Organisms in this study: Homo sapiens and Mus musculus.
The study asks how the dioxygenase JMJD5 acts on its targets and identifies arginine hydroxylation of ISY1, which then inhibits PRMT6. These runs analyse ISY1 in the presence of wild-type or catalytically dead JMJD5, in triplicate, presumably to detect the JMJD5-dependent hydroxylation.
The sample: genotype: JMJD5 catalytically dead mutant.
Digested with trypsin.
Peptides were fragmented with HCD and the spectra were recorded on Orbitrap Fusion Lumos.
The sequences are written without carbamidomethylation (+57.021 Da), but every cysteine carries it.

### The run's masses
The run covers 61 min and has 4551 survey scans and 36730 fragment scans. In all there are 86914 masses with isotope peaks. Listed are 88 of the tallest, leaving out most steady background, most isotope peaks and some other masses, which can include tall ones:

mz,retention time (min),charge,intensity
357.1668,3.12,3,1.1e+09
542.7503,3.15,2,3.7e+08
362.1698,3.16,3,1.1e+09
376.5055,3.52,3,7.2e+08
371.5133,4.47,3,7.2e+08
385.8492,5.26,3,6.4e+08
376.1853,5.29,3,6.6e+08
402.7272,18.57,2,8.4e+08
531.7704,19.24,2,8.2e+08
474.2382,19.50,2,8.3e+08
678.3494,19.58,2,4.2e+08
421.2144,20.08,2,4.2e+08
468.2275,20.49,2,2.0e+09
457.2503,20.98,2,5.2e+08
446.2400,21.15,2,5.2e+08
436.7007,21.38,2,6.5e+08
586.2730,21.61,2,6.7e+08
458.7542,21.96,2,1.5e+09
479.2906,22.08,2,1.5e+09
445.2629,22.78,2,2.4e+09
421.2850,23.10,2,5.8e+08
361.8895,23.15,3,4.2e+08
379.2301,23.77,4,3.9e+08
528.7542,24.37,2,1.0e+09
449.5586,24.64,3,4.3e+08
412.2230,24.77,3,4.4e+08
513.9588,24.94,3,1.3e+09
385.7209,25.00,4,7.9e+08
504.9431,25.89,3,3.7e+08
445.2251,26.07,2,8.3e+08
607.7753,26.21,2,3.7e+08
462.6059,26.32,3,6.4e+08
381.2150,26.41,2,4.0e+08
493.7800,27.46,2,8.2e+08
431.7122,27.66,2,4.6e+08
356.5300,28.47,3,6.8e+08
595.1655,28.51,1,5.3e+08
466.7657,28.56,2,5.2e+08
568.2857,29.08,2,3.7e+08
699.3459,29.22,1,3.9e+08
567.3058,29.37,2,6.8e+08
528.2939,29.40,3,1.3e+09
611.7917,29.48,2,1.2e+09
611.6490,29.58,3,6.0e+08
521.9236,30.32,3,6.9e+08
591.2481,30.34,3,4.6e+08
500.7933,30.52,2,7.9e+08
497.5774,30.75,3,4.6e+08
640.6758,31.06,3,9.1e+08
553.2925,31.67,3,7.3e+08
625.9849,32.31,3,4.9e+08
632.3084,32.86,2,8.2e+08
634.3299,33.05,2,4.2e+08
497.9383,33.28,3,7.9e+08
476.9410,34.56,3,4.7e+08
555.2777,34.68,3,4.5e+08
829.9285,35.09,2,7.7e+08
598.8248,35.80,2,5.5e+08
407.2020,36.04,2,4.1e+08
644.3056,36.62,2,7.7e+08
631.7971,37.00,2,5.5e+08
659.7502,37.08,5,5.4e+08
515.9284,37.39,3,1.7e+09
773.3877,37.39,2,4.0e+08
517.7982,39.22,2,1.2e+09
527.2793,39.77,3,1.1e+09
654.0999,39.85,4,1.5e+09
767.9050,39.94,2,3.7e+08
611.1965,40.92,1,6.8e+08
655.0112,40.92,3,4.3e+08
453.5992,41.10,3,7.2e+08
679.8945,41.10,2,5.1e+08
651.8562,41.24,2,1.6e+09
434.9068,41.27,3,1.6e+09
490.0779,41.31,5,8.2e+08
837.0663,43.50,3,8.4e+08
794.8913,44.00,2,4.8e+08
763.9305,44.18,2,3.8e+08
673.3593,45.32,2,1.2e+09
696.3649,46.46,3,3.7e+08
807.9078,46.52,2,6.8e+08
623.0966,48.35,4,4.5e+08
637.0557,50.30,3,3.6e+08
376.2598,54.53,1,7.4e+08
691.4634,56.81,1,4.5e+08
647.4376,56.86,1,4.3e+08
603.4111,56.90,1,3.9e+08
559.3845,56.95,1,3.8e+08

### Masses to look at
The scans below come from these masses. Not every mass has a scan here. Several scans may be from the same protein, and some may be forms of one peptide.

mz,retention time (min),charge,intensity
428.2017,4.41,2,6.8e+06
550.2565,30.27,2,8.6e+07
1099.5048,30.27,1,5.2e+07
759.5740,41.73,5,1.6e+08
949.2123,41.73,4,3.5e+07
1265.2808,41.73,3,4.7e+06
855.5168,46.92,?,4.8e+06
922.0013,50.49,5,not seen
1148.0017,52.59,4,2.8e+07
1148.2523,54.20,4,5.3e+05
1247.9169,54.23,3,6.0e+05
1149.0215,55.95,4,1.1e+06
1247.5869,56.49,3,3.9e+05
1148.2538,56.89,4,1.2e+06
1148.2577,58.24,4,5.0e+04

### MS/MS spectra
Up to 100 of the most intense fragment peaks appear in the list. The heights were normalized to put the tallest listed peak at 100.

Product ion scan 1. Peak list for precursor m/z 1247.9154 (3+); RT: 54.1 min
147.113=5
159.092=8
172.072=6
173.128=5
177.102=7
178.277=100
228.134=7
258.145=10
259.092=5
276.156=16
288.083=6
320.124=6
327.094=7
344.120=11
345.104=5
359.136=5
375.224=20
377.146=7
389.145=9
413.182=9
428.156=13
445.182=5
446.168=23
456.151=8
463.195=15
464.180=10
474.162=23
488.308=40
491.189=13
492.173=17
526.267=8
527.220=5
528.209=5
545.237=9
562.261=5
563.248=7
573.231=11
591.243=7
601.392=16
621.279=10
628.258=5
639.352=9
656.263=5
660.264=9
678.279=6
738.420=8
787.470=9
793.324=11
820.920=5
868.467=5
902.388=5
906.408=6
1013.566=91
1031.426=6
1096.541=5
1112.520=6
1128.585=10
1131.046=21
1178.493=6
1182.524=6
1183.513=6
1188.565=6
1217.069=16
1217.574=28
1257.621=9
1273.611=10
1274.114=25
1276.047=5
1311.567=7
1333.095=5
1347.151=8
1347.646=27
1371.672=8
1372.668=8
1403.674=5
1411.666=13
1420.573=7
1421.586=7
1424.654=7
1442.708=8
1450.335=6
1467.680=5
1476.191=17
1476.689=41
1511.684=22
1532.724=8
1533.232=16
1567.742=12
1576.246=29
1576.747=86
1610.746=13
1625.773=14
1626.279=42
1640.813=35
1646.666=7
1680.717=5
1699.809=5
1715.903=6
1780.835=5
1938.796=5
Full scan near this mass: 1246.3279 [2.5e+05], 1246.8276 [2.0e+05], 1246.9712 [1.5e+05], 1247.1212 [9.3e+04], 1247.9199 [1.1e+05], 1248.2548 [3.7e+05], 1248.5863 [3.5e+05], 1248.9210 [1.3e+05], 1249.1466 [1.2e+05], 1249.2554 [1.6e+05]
Top hit: N(+0.98)GDGFVSLEEFLGDYRWDPTANEDPEWILVEK
Conf.: good
Close rivals: none
Source protein: Reticulocalbin-2 (RCN2, Q14257)
Identified fragments: 147.113: y1+; 159.092: immonium W; 258.145: y2-H2O+; 259.092: int(EE); 276.156: y2+; 288.083: b3+; 320.124: int(DGF); 327.094: b4-H2O+; 345.104: b4+; 375.224: y3+; 377.146: int(GDGF); 413.182: int(PEW); 464.180: a5+; 474.162: b5-H2O+; 488.308: y4+; 492.173: b5+; 526.267: int(PEWI); 528.209: int(DPEW); 563.248: a6+; 573.231: b6-H2O+; 591.243: b6+; 601.392: y5+; 621.279: int(DYRW); 628.258: int(PTANED); 639.352: int(PEWIL); 660.264: b7-H2O+; 678.279: b7+; 738.420: int(PEWILV); 787.470: y6+; 820.920: y14++; 902.388: b9-H2O+; 1013.566: y8+; 1031.426: b10-H2O+; 1128.585: y9+; 1131.046: y18++; 1178.493: b11-H2O+; 1188.565: y19++; 1217.069: y20++; 1217.574: y20++ M+1; 1257.621: y10+; 1273.611: y21++; 1274.114: y21++ M+1; 1347.151: y22++; 1371.672: y11+; 1372.668: y11+ M+1; 1411.666: y23++; 1442.708: y12+; 1467.680: y24-NH3++; 1476.191: y24++; 1476.689: y24++ M+1; 1532.724: y25++; 1533.232: y25++ M+1; 1567.742: y26-NH3++; 1576.246: y26++; 1576.747: y26++ M+1; 1625.773: y27++; 1626.279: y27++ M+1; 1640.813: y14+

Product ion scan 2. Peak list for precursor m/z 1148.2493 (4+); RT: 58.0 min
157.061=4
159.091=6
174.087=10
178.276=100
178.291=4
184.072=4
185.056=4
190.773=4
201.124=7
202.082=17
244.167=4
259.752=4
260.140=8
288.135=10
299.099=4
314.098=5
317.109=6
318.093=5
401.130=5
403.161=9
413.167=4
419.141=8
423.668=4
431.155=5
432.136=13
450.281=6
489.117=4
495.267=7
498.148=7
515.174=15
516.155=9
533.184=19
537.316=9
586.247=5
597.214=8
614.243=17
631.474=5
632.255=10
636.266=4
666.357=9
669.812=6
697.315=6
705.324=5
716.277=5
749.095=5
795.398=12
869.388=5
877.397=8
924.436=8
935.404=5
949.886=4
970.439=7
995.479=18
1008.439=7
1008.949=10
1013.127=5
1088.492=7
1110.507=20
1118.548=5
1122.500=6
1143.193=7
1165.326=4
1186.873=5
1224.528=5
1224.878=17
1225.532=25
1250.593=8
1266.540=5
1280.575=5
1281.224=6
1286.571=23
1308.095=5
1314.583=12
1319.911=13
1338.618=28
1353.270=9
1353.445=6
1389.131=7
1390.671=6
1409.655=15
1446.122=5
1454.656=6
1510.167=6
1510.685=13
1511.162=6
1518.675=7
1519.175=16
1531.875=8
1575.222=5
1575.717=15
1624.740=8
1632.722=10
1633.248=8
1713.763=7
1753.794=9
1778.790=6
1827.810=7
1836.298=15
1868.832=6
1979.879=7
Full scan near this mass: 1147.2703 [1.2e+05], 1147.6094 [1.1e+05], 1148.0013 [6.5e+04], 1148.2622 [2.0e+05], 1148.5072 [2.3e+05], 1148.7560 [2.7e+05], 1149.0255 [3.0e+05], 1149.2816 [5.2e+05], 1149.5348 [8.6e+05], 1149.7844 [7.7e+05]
Top hit: NSDDTVTWDEYNIQMYDR(+0.98)VIDFDENTALDDAEEESFRK
Conf.: fair
Close rivals: none
Source protein: Reticulocalbin-2 (RCN2, Q14257), if the peptide is right
Identified fragments: 159.091: immonium W; 174.087: a2+; 184.072: b2-H2O+; 185.056: b2-NH3+; 201.124: int(TV); 202.082: b2+; 260.140: int(TW-CO); 288.135: int(TW); 299.099: b3-H2O+; 317.109: b3+; 318.093: int(SDD); 403.161: int(TWD); 419.141: int(SDDT); 431.155: int(WDE); 432.136: b4+; 450.281: y3+; 515.174: b5-H2O+; 516.155: b5-NH3+; 533.184: b5+; 537.316: y4+; 614.243: b6-H2O+; 632.255: b6+; 666.357: y5+; 669.812: y11++; 705.324: y12++; 716.277: b7-NH3+; 795.398: y6+; 877.397: y15++; 924.436: y7+; 970.439: y24+++; 995.479: y8+; 1008.439: y17++; 1008.949: y17++ M+1; 1013.127: y25+++; 1110.507: y9+; 1122.500: y19++; 1143.193: y28+++; 1224.528: y30+++; 1225.532: y10+; 1250.593: y21++; 1286.571: y31+++; 1308.095: y22++; 1338.618: y11+; 1353.270: y33+++; 1409.655: y12+; 1446.122: y24-H2O++; 1510.167: y25-H2O++; 1510.685: y13+; 1519.175: y25++; 1575.717: y26++; 1624.740: y14+; 1632.722: y27++; 1753.794: y15+; 1778.790: y29++; 1827.810: y30-NH3++; 1836.298: y30++; 1868.832: y16+; 1979.879: y32++

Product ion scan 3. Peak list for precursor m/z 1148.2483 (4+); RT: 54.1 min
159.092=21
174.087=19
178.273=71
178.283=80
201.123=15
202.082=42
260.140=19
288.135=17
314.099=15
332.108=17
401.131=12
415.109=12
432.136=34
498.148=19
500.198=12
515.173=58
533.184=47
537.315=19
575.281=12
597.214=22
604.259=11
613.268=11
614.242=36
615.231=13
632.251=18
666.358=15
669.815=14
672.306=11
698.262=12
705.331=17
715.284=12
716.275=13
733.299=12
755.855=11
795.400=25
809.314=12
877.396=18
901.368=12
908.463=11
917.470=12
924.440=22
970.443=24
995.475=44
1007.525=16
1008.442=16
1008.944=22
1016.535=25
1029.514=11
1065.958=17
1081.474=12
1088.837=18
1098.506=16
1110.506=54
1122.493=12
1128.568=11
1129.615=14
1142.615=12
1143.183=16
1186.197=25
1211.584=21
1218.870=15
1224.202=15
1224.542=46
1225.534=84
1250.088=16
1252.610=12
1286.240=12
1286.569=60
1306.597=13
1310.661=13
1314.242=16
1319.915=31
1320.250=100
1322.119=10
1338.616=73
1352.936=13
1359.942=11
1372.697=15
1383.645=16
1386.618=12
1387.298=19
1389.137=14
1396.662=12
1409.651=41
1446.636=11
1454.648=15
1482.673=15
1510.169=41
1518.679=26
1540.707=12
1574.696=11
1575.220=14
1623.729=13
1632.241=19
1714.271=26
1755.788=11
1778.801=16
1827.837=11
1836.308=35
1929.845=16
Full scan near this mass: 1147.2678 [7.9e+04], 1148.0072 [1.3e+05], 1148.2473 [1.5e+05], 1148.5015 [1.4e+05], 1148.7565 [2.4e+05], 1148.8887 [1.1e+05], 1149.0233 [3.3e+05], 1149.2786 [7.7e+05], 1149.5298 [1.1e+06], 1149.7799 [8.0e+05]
Top hit: NSDDTVTWDEYN(+0.98)IQMYDRVIDFDENTALDDAEEESFRK
Conf.: good
Close rivals: none
Source protein: Reticulocalbin-2 (RCN2, Q14257)
Identified fragments: 159.092: immonium W; 174.087: a2+; 201.123: int(TV); 202.082: b2+; 260.140: int(TW-CO); 288.135: int(TW); 314.099: int(DDT-H2O); 332.108: int(DDT); 415.109: b4-NH3+; 432.136: b4+; 515.173: b5-H2O+; 533.184: b5+; 537.315: y4+; 604.259: y10-H2O++; 613.268: y10++; 614.242: b6-H2O+; 615.231: b6-NH3+; 632.251: b6+; 666.358: y5+; 669.815: y11++; 705.331: y12++; 715.284: b7-H2O+; 716.275: b7-NH3+; 733.299: b7+; 755.855: y13++; 795.400: y6+; 877.396: y15++; 901.368: b8-H2O+; 924.440: y7+; 995.475: y8+; 1008.442: y17++; 1008.944: y17++ M+1; 1065.958: y18++; 1088.837: y27+++; 1110.506: y9+; 1122.493: y19++; 1143.183: y28+++; 1186.197: y29+++; 1224.542: y30+++; 1225.534: y10+; 1250.088: y21++; 1286.569: y31+++; 1320.250: y32+++; 1338.616: y11+; 1389.137: y23++; 1409.651: y12+; 1454.648: y24++; 1510.169: y25-NH3++; 1518.679: y25++; 1575.220: y26++; 1623.729: y27-H2O++; 1714.271: y28++; 1778.801: y29++; 1836.308: y30++

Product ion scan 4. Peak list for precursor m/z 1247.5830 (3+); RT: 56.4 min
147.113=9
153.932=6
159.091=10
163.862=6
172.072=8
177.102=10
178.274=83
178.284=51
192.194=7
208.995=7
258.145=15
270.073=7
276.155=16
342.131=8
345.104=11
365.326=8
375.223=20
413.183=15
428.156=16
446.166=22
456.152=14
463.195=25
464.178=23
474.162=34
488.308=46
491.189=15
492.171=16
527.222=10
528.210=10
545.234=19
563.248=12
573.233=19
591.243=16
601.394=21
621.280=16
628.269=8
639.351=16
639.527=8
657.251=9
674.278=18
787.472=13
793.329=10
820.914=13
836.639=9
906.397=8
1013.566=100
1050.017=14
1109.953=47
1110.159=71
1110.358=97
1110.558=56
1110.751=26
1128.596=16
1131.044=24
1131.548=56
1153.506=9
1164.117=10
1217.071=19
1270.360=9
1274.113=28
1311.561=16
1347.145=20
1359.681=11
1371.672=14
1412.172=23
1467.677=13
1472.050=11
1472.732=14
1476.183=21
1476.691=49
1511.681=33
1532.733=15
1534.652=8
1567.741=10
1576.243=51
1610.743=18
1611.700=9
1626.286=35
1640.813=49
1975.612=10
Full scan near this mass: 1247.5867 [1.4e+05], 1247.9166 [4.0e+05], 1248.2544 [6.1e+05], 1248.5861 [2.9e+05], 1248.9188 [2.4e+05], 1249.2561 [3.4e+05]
Relative to scan 1, the neutral mass is about 1.00 Da lighter. Recurring here: that scan's y14+, y14++, y18++, y20++, y22++, y24++, y25++ and y26++.
Top hit: NGDGFVSLEEFLGDYRWDPTANEDPEWILVEK
Conf.: firm
Close rivals: none
Source protein: Reticulocalbin-2 (RCN2, Q14257)
Identified fragments: 147.113: y1+; 159.091: immonium W; 172.072: b2+; 258.145: y2-H2O+; 270.073: b3-NH3+; 276.155: y2+; 342.131: int(EDP); 375.223: y3+; 413.183: int(PEW); 463.195: a5+; 474.162: b5-NH3+; 488.308: y4+; 491.189: b5+; 528.210: int(DPEW); 573.233: b6-NH3+; 601.394: y5+; 621.280: int(DYRW); 639.351: int(PEWIL); 787.472: y6+; 820.914: y14++; 1013.566: y8+; 1128.596: y9+; 1131.044: y18++; 1131.548: y18++ M+1; 1217.071: y20++; 1347.145: y22++; 1371.672: y11+; 1467.677: y24-NH3++; 1476.183: y24++; 1476.691: y24++ M+1; 1532.733: y25++; 1567.741: y26-NH3++; 1576.243: y26++; 1640.813: y14+

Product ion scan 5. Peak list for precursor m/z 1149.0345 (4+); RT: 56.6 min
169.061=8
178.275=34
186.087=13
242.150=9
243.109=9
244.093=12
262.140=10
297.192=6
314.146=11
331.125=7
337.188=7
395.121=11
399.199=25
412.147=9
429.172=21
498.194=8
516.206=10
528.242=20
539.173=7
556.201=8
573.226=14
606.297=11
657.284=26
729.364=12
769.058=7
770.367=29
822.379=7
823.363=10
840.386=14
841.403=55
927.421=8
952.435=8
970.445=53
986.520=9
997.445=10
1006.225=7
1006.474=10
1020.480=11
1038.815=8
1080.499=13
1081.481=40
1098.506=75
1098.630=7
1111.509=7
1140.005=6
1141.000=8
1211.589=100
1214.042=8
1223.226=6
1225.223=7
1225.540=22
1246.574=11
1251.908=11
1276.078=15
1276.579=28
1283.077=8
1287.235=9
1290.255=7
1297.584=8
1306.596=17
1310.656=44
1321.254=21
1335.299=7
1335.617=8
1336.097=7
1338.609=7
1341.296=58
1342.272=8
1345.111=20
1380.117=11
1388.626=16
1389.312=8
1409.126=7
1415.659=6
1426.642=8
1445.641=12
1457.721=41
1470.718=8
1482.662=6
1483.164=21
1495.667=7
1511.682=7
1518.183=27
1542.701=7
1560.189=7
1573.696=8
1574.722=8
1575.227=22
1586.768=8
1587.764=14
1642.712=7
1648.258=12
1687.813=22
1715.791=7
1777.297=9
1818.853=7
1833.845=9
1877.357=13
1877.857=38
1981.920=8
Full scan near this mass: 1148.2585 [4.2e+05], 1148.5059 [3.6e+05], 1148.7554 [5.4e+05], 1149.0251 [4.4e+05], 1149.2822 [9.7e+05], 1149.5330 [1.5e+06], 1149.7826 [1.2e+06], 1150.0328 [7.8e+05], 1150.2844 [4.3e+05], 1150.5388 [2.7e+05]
Top hit: ANQDSGPGLSLEEFIAFEHPEEVDYMTEFVIQEALEEHDK
Conf.: good
Close rivals: none
Source protein: Reticulocalbin-2 (RCN2, Q14257)
Identified fragments: 169.061: b2-NH3+; 186.087: b2+; 242.150: int(IQ); 243.109: int(NQ); 244.093: int(QD); 262.140: y2+; 314.146: b3+; 331.125: int(QDS); 399.199: y3+; 412.147: b4-NH3+; 429.172: b4+; 498.194: b5-H2O+; 516.206: b5+; 528.242: y4+; 556.201: b6-NH3+; 573.226: b6+; 606.297: y10++; 657.284: y5+; 729.364: y12++; 770.367: y6+; 822.379: b9-H2O+; 823.363: b9-NH3+; 840.386: b9+; 841.403: y7+; 927.421: b10+; 952.435: y8-H2O+; 970.445: y8+; 1080.499: y9-H2O+; 1081.481: y9-NH3+; 1098.506: y9+; 1211.589: y10+; 1251.908: y31+++; 1276.078: y21++; 1276.579: y21++ M+1; 1297.584: b24-H2O++; 1306.596: b24++; 1310.656: y11+; 1335.617: y22-H2O++; 1336.097: y22-NH3++; 1409.126: y23++; 1445.641: b14+; 1457.721: y12+; 1482.662: y24++; 1483.164: y24++ M+1; 1495.667: b27-NH3++; 1518.183: y25++; 1560.189: b28-NH3++; 1574.722: y26++; 1575.227: y26++ M+1; 1586.768: y13+; 1587.764: y13+ M+1; 1648.258: y27++; 1687.813: y14+; 1777.297: y29++; 1818.853: y15+; 1833.845: y30++; 1877.357: y31++; 1877.857: y31++ M+1; 1981.920: y16+

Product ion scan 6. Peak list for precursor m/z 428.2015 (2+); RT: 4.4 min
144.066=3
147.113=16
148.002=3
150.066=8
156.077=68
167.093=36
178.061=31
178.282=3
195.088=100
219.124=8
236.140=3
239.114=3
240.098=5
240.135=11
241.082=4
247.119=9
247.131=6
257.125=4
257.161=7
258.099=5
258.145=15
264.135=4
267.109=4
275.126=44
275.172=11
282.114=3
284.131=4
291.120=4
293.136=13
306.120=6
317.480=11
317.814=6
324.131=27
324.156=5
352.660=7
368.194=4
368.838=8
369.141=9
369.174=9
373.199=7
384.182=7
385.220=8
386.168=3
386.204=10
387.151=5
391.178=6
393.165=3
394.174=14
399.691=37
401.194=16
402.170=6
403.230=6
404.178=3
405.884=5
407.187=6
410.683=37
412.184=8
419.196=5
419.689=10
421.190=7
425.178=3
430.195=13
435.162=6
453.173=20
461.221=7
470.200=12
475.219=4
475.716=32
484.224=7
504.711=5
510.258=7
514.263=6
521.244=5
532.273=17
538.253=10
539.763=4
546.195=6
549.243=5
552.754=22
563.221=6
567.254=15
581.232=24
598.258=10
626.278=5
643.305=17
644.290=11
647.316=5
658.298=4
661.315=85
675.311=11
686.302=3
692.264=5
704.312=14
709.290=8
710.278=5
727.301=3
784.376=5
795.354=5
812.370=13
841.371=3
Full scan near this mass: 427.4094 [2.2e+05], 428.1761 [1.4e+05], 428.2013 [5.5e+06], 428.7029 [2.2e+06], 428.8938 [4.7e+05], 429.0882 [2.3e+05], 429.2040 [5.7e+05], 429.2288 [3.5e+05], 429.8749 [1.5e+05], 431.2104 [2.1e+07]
Top hit: GHEEQQK
Conf.: firm
Close rivals: none
Source protein: Reticulocalbin-2 (RCN2, Q14257)
Identified fragments: 147.113: y1+; 167.093: a2+; 195.088: b2+; 239.114: int(HE-CO); 257.125: int(QQ); 257.161: y2-H2O+; 258.145: y2-NH3+; 267.109: int(HE); 275.172: y2+; 282.114: b5-H2O++; 291.120: b5++; 306.120: b3-H2O+; 324.131: b3+; 369.141: int(EEQ-H2O); 385.220: y3-H2O+; 386.168: int(EQQ); 386.204: y3-NH3+; 387.151: int(EEQ); 391.178: y6-NH3++; 399.691: y6++; 403.230: y3+; 419.196: precursor-H2O++; 419.689: precursor-NH3++; 425.178: a4+; 435.162: b4-H2O+; 453.173: b4+; 514.263: y4-H2O+; 532.273: y4+; 563.221: b5-H2O+; 581.232: b5+; 643.305: y5-H2O+; 644.290: y5-NH3+; 661.315: y5+; 692.264: b6-NH3+; 709.290: b6+

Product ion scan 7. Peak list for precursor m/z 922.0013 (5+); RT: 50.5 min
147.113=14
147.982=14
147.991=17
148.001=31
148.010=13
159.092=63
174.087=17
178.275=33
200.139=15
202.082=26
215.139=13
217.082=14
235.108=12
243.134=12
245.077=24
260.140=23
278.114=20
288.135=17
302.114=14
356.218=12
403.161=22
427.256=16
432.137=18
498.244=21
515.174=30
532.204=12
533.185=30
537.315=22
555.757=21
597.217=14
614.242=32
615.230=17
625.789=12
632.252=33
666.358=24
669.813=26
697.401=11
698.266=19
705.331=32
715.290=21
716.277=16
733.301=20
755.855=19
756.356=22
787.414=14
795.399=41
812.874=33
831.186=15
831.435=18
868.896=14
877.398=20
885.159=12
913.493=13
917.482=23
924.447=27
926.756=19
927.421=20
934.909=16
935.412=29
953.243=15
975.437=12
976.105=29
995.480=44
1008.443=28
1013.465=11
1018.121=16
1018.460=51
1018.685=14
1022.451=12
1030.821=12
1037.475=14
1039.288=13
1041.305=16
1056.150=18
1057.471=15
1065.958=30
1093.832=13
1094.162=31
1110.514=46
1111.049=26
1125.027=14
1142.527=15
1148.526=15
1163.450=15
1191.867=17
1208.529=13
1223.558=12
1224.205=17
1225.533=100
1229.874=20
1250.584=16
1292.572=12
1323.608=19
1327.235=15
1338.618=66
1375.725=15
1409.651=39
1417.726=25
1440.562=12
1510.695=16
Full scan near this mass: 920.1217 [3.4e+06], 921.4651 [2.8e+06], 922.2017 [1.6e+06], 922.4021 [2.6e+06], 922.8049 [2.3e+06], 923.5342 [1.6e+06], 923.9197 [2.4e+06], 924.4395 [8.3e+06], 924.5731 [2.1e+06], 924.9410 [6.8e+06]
Top hit: NSDDTVTWDEYNIQM(+15.99)YDRVIDFDENTALDDAEEESFRK via the M+1 peak
Conf.: good
Close rivals: none
Source protein: Reticulocalbin-2 (RCN2, Q14257)
Identified fragments: 147.113: y1+; 159.092: immonium W; 174.087: a2+; 202.082: b2+; 217.082: int(DT); 235.108: int(SF); 245.077: int(DE); 260.140: int(TW-CO); 278.114: int(YN); 288.135: int(TW); 302.114: int(WD); 403.161: int(TWD); 432.137: b4+; 498.244: y8++; 515.174: b5-H2O+; 532.204: int(TWDE); 533.185: b5+; 537.315: y4+; 555.757: y9++; 614.242: b6-H2O+; 615.230: b6-NH3+; 632.252: b6+; 666.358: y5+; 669.813: y11++; 705.331: y12++; 715.290: b7-H2O+; 716.277: b7-NH3+; 733.301: b7+; 755.855: y13++; 756.356: y13++ M+1; 795.399: y6+; 812.874: y14++; 877.398: y15++; 924.447: y7+; 934.909: y16++; 935.412: y16++ M+1; 975.437: y24+++; 995.480: y8+; 1008.443: y17++; 1018.121: y25+++; 1018.460: y25+++ M+1; 1065.958: y18++; 1093.832: y27+++; 1094.162: y27+++ M+1; 1110.514: y9+; 1163.450: b10+; 1225.533: y10+; 1338.618: y11+; 1409.651: y12+; 1440.562: b12+; 1510.695: y13+

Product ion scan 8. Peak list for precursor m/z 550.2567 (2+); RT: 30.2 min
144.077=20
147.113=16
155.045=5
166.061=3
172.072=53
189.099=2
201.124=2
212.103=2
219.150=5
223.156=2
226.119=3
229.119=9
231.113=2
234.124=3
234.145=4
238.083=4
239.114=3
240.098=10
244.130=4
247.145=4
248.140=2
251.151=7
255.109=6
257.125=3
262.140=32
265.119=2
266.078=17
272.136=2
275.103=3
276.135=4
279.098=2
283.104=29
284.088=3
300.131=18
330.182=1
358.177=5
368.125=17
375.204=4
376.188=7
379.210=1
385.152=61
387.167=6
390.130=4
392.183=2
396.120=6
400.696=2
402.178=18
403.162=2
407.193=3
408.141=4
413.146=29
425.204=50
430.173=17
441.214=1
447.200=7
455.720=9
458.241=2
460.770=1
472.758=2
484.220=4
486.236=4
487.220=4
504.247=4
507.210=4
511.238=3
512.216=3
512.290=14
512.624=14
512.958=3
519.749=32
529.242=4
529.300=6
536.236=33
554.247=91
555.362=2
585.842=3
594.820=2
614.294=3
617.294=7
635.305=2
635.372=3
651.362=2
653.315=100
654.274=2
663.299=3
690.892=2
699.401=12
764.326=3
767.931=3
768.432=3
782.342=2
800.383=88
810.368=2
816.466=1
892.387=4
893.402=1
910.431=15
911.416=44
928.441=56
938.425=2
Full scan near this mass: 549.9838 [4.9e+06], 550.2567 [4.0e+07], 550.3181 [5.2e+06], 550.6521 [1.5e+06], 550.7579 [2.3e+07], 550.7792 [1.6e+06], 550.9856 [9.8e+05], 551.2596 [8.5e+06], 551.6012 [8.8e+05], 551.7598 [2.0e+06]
Top hit: (+43.01)-QQFVEYDK
Conf.: good
Close rivals: none
Source protein: Reticulocalbin-2 (RCN2, Q14257)
Identified fragments: 144.077: a1+; 147.113: y1+; 172.072: b1+; 201.124: int(VE-CO); 219.150: int(FV-CO); 229.119: int(VE); 244.130: y2-H2O+; 247.145: int(FV); 248.140: int(QF-CO); 262.140: y2+; 272.136: a2+; 276.135: int(QF); 279.098: int(YD); 283.104: b2-NH3+; 300.131: b2+; 358.177: int(FVE-H2O); 375.204: int(QFV); 376.188: int(FVE); 390.130: int(EYD-H2O); 392.183: y6-NH3++; 400.696: y6++; 407.193: y3-H2O+; 408.141: int(EYD); 425.204: y3+; 430.173: b3-NH3+; 447.200: b3+; 455.720: y7-H2O++; 504.247: int(QFVE); 507.210: int(VEYD); 529.242: b4-NH3+; 536.236: y4-H2O+; 554.247: y4+; 635.305: y5-H2O+; 653.315: y5+; 800.383: y6+; 910.431: y7-H2O+; 911.416: y7-NH3+; 928.441: y7+

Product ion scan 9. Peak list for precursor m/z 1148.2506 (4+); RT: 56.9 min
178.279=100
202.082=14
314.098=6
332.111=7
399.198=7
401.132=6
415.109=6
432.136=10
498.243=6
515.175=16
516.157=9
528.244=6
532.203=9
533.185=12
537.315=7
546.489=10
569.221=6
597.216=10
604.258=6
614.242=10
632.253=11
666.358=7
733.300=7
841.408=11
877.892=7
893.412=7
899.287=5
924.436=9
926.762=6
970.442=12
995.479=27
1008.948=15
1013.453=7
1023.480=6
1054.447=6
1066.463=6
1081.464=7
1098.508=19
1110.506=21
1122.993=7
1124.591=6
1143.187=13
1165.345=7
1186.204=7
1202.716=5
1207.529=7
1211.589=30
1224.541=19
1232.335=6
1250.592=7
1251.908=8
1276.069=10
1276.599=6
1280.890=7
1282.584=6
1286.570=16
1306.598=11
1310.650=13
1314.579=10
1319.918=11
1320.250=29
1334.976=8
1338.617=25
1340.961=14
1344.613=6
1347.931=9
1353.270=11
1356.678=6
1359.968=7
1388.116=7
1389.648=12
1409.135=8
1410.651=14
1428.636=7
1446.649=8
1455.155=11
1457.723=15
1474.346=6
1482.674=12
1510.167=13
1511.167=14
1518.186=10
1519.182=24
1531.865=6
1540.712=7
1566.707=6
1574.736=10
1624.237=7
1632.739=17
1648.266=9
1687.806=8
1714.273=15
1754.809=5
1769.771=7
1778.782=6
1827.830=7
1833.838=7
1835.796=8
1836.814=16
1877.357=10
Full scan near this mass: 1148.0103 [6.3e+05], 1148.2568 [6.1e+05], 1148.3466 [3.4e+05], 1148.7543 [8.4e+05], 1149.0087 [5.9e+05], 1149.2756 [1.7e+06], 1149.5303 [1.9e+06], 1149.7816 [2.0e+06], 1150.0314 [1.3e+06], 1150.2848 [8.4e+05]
Same precursor as scan 3, but 3 min later. A modification may sit on another residue here, which would move the fragments between the two sites. Recurring here: that scan's y11+, y28++, y28+++, y29++, y29+++, y30+++, y31+++ and y32+++.
Top hit: NSDDTVTWDEYNIQMYDRVIDFDEN(+0.98)TALDDAEEESFRK
Conf.: good
Close rivals: none
Source protein: Reticulocalbin-2 (RCN2, Q14257)
Identified fragments: 202.082: b2+; 314.098: int(DDT-H2O); 332.111: int(DDT); 415.109: b4-NH3+; 432.136: b4+; 498.243: y8++; 515.175: b5-H2O+; 516.157: b5-NH3+; 532.203: int(TWDE); 533.185: b5+; 537.315: y4+; 604.258: y10-H2O++; 614.242: b6-H2O+; 632.253: b6+; 666.358: y5+; 733.300: b7+; 877.892: y15++; 924.436: y7+; 926.762: y23+++; 970.442: y24+++; 995.479: y8+; 1008.948: y17++; 1066.463: y18++; 1110.506: y9+; 1122.993: y19++; 1143.187: y28+++; 1186.204: y29+++; 1207.529: y10-H2O+; 1224.541: y30+++; 1250.592: y21++; 1286.570: y31+++; 1320.250: y32+++; 1338.617: y11+; 1353.270: y33+++; 1389.648: y23++; 1446.649: y24-NH3++; 1455.155: y24++; 1510.167: y25-H2O++; 1519.182: y25++; 1566.707: y26-H2O++; 1624.237: y27-NH3++; 1632.739: y27++; 1714.273: y28++; 1769.771: y29-H2O++; 1778.782: y29++

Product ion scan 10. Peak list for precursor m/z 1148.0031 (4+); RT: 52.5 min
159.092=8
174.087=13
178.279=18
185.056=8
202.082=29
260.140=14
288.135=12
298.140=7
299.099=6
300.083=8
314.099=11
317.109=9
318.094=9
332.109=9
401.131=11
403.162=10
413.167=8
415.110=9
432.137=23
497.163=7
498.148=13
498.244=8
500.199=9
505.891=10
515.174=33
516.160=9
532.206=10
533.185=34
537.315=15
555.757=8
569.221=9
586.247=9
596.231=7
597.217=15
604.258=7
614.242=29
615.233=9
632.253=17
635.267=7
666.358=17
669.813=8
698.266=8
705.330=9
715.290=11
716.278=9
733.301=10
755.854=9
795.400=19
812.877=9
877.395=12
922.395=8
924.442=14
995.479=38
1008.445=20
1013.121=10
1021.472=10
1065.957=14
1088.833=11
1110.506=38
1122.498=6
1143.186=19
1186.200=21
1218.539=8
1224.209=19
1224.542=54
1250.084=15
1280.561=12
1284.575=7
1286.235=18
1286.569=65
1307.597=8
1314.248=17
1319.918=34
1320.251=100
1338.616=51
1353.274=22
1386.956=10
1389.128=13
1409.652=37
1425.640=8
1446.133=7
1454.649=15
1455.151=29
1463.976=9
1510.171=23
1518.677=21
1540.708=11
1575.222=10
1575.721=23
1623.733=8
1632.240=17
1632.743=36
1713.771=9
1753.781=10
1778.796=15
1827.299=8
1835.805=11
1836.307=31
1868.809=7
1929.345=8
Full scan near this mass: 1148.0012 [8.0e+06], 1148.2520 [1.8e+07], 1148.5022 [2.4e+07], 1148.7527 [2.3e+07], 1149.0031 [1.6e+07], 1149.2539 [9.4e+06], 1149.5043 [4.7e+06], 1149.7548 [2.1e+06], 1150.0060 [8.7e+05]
Relative to scan 3, this peptide measures about 0.98 Da lighter. Shared peaks include that scan's y17++, y18++, y19++, y21++, y23++, y24++, y25++ and y26++. Moved by the same mass, divided by the ion's charge: that scan's y28++ to 1713.771, y30++ to 1835.805, y30+++ to 1224.209, y31+++ to 1286.235, y32+++ to 1319.918.
Top hit: NSDDTVTWDEYNIQMYDRVIDFDENTALDDAEEESFRK
Conf.: firm
Close rivals: none
Source protein: Reticulocalbin-2 (RCN2, Q14257)
Identified fragments: 159.092: immonium W; 174.087: a2+; 185.056: b2-NH3+; 202.082: b2+; 260.140: int(TW-CO); 288.135: int(TW); 299.099: b3-H2O+; 300.083: b3-NH3+; 314.099: int(DDT-H2O); 317.109: b3+; 318.094: int(SDD); 332.109: int(DDT); 403.162: int(TWD); 415.110: b4-NH3+; 432.137: b4+; 498.244: y8++; 515.174: b5-H2O+; 516.160: b5-NH3+; 532.206: int(TWDE); 533.185: b5+; 537.315: y4+; 555.757: y9++; 604.258: a6+; 614.242: b6-H2O+; 632.253: b6+; 666.358: y5+; 669.813: y11++; 705.330: y12++; 715.290: b7-H2O+; 716.278: b7-NH3+; 733.301: b7+; 755.854: y13++; 795.400: y6+; 812.877: y14++; 877.395: y15++; 924.442: y7+; 995.479: y8+; 1008.445: y17++; 1065.957: y18++; 1110.506: y9+; 1122.498: y19++; 1224.209: y30+++; 1224.542: y30+++ M+1; 1250.084: y21++; 1286.235: y31+++; 1286.569: y31+++ M+1; 1307.597: y22++; 1319.918: y32+++; 1320.251: y32+++ M+1; 1338.616: y11+; 1389.128: y23++; 1409.652: y12+; 1446.133: y24-NH3++; 1454.649: y24++; 1455.151: y24++ M+1; 1510.171: y25-NH3++; 1518.677: y25++; 1575.222: y26++; 1575.721: y26++ M+1; 1623.733: y27-NH3++; 1632.240: y27++; 1632.743: y27++ M+1; 1713.771: y28++; 1753.781: y15+; 1827.299: y30-NH3++; 1835.805: y30++; 1836.307: y30++ M+1; 1868.809: y16+

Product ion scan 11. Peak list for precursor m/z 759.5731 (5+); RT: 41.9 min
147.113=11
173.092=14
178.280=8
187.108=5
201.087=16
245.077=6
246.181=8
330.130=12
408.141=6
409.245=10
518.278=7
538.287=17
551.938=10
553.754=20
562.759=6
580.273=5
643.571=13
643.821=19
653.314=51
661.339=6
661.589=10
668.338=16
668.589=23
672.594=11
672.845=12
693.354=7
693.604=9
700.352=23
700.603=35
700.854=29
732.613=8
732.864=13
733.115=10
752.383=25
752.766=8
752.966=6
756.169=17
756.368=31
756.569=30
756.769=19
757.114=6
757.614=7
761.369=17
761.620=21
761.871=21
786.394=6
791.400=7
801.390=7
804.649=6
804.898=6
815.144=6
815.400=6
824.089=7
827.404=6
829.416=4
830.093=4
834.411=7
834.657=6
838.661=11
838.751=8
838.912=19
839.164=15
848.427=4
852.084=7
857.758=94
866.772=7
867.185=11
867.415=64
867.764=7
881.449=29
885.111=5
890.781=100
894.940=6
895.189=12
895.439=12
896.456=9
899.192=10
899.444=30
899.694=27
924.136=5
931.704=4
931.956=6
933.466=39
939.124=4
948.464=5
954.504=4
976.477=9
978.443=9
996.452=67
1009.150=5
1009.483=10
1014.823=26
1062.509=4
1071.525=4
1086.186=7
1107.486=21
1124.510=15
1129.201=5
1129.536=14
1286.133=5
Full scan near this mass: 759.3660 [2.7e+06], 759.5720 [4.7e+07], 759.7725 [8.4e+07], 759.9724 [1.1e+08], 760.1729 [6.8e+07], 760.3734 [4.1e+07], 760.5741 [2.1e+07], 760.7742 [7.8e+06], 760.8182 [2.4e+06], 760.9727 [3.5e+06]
Top hit: AEELHYPLGERRSDYDREALLGVQEDVDEYVK
Conf.: good
Close rivals: none
Source protein: Reticulocalbin-2 (RCN2, Q14257)
Identified fragments: 147.113: y1+; 173.092: a2+; 201.087: b2+; 245.077: int(ED); 246.181: y2+; 330.130: b3+; 408.141: int(DEY); 409.245: y3+; 538.287: y4+; 551.938: b14+++; 553.754: y9-H2O++; 562.759: y9++; 580.273: b5+; 653.314: y5+; 752.383: y6+; 756.169: precursor-NH3^5; 756.368: precursor-NH3^5 M+1; 756.569: precursor-NH3^5 M+2; 756.769: precursor-NH3^5 M+3; 761.369: b13-NH3++; 761.871: b13-NH3++ M+1; 827.404: b14++; 838.751: b21+++; 857.758: b22+++; 867.415: y7+; 890.781: b23+++; 933.466: b24+++; 976.477: b25+++; 978.443: y8-H2O+; 996.452: y8+; 1014.823: b26+++; 1062.509: y18-NH3++; 1086.186: b28+++; 1107.486: y9-NH3+; 1124.510: y9+; 1129.201: b29+++; 1129.536: b29+++ M+1; 1286.133: b22++

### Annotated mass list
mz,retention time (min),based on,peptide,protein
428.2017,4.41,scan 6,GHEEQQK,RCN2
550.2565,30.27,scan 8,(+43.01)-QQFVEYDK,RCN2
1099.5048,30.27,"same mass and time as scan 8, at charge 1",(+43.01)-QQFVEYDK,RCN2
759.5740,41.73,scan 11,AEELHYPLGERRSDYDREALLGVQEDVDEYVK,RCN2
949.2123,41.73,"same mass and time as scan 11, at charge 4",AEELHYPLGERRSDYDREALLGVQEDVDEYVK,RCN2
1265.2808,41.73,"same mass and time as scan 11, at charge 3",AEELHYPLGERRSDYDREALLGVQEDVDEYVK,RCN2
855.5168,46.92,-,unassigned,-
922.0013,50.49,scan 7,NSDDTVTWDEYNIQM(+15.99)YDRVIDFDENTALDDAEEESFRK via the M+1 peak,RCN2
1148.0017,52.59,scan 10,NSDDTVTWDEYNIQMYDRVIDFDENTALDDAEEESFRK,RCN2
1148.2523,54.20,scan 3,NSDDTVTWDEYN(+0.98)IQMYDRVIDFDENTALDDAEEESFRK,RCN2
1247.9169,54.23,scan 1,N(+0.98)GDGFVSLEEFLGDYRWDPTANEDPEWILVEK,RCN2
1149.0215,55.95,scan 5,ANQDSGPGLSLEEFIAFEHPEEVDYMTEFVIQEALEEHDK,RCN2
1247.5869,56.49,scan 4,NGDGFVSLEEFLGDYRWDPTANEDPEWILVEK,RCN2
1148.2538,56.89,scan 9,NSDDTVTWDEYNIQMYDRVIDFDEN(+0.98)TALDDAEEESFRK,RCN2
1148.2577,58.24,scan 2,NSDDTVTWDEYNIQMYDR(+0.98)VIDFDENTALDDAEEESFRK (uncertain),"RCN2, if the peptide is right"

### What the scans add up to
- Scans 1, 3, 4, 5, 6, 7, 8, 9, 10 and 11: 6 peptides of Reticulocalbin-2 (RCN2, Q14257). These scans cover residues 25-56, 58-64, 104-149 and 161-232 of its 317 residues. Scan 2 may belong here too.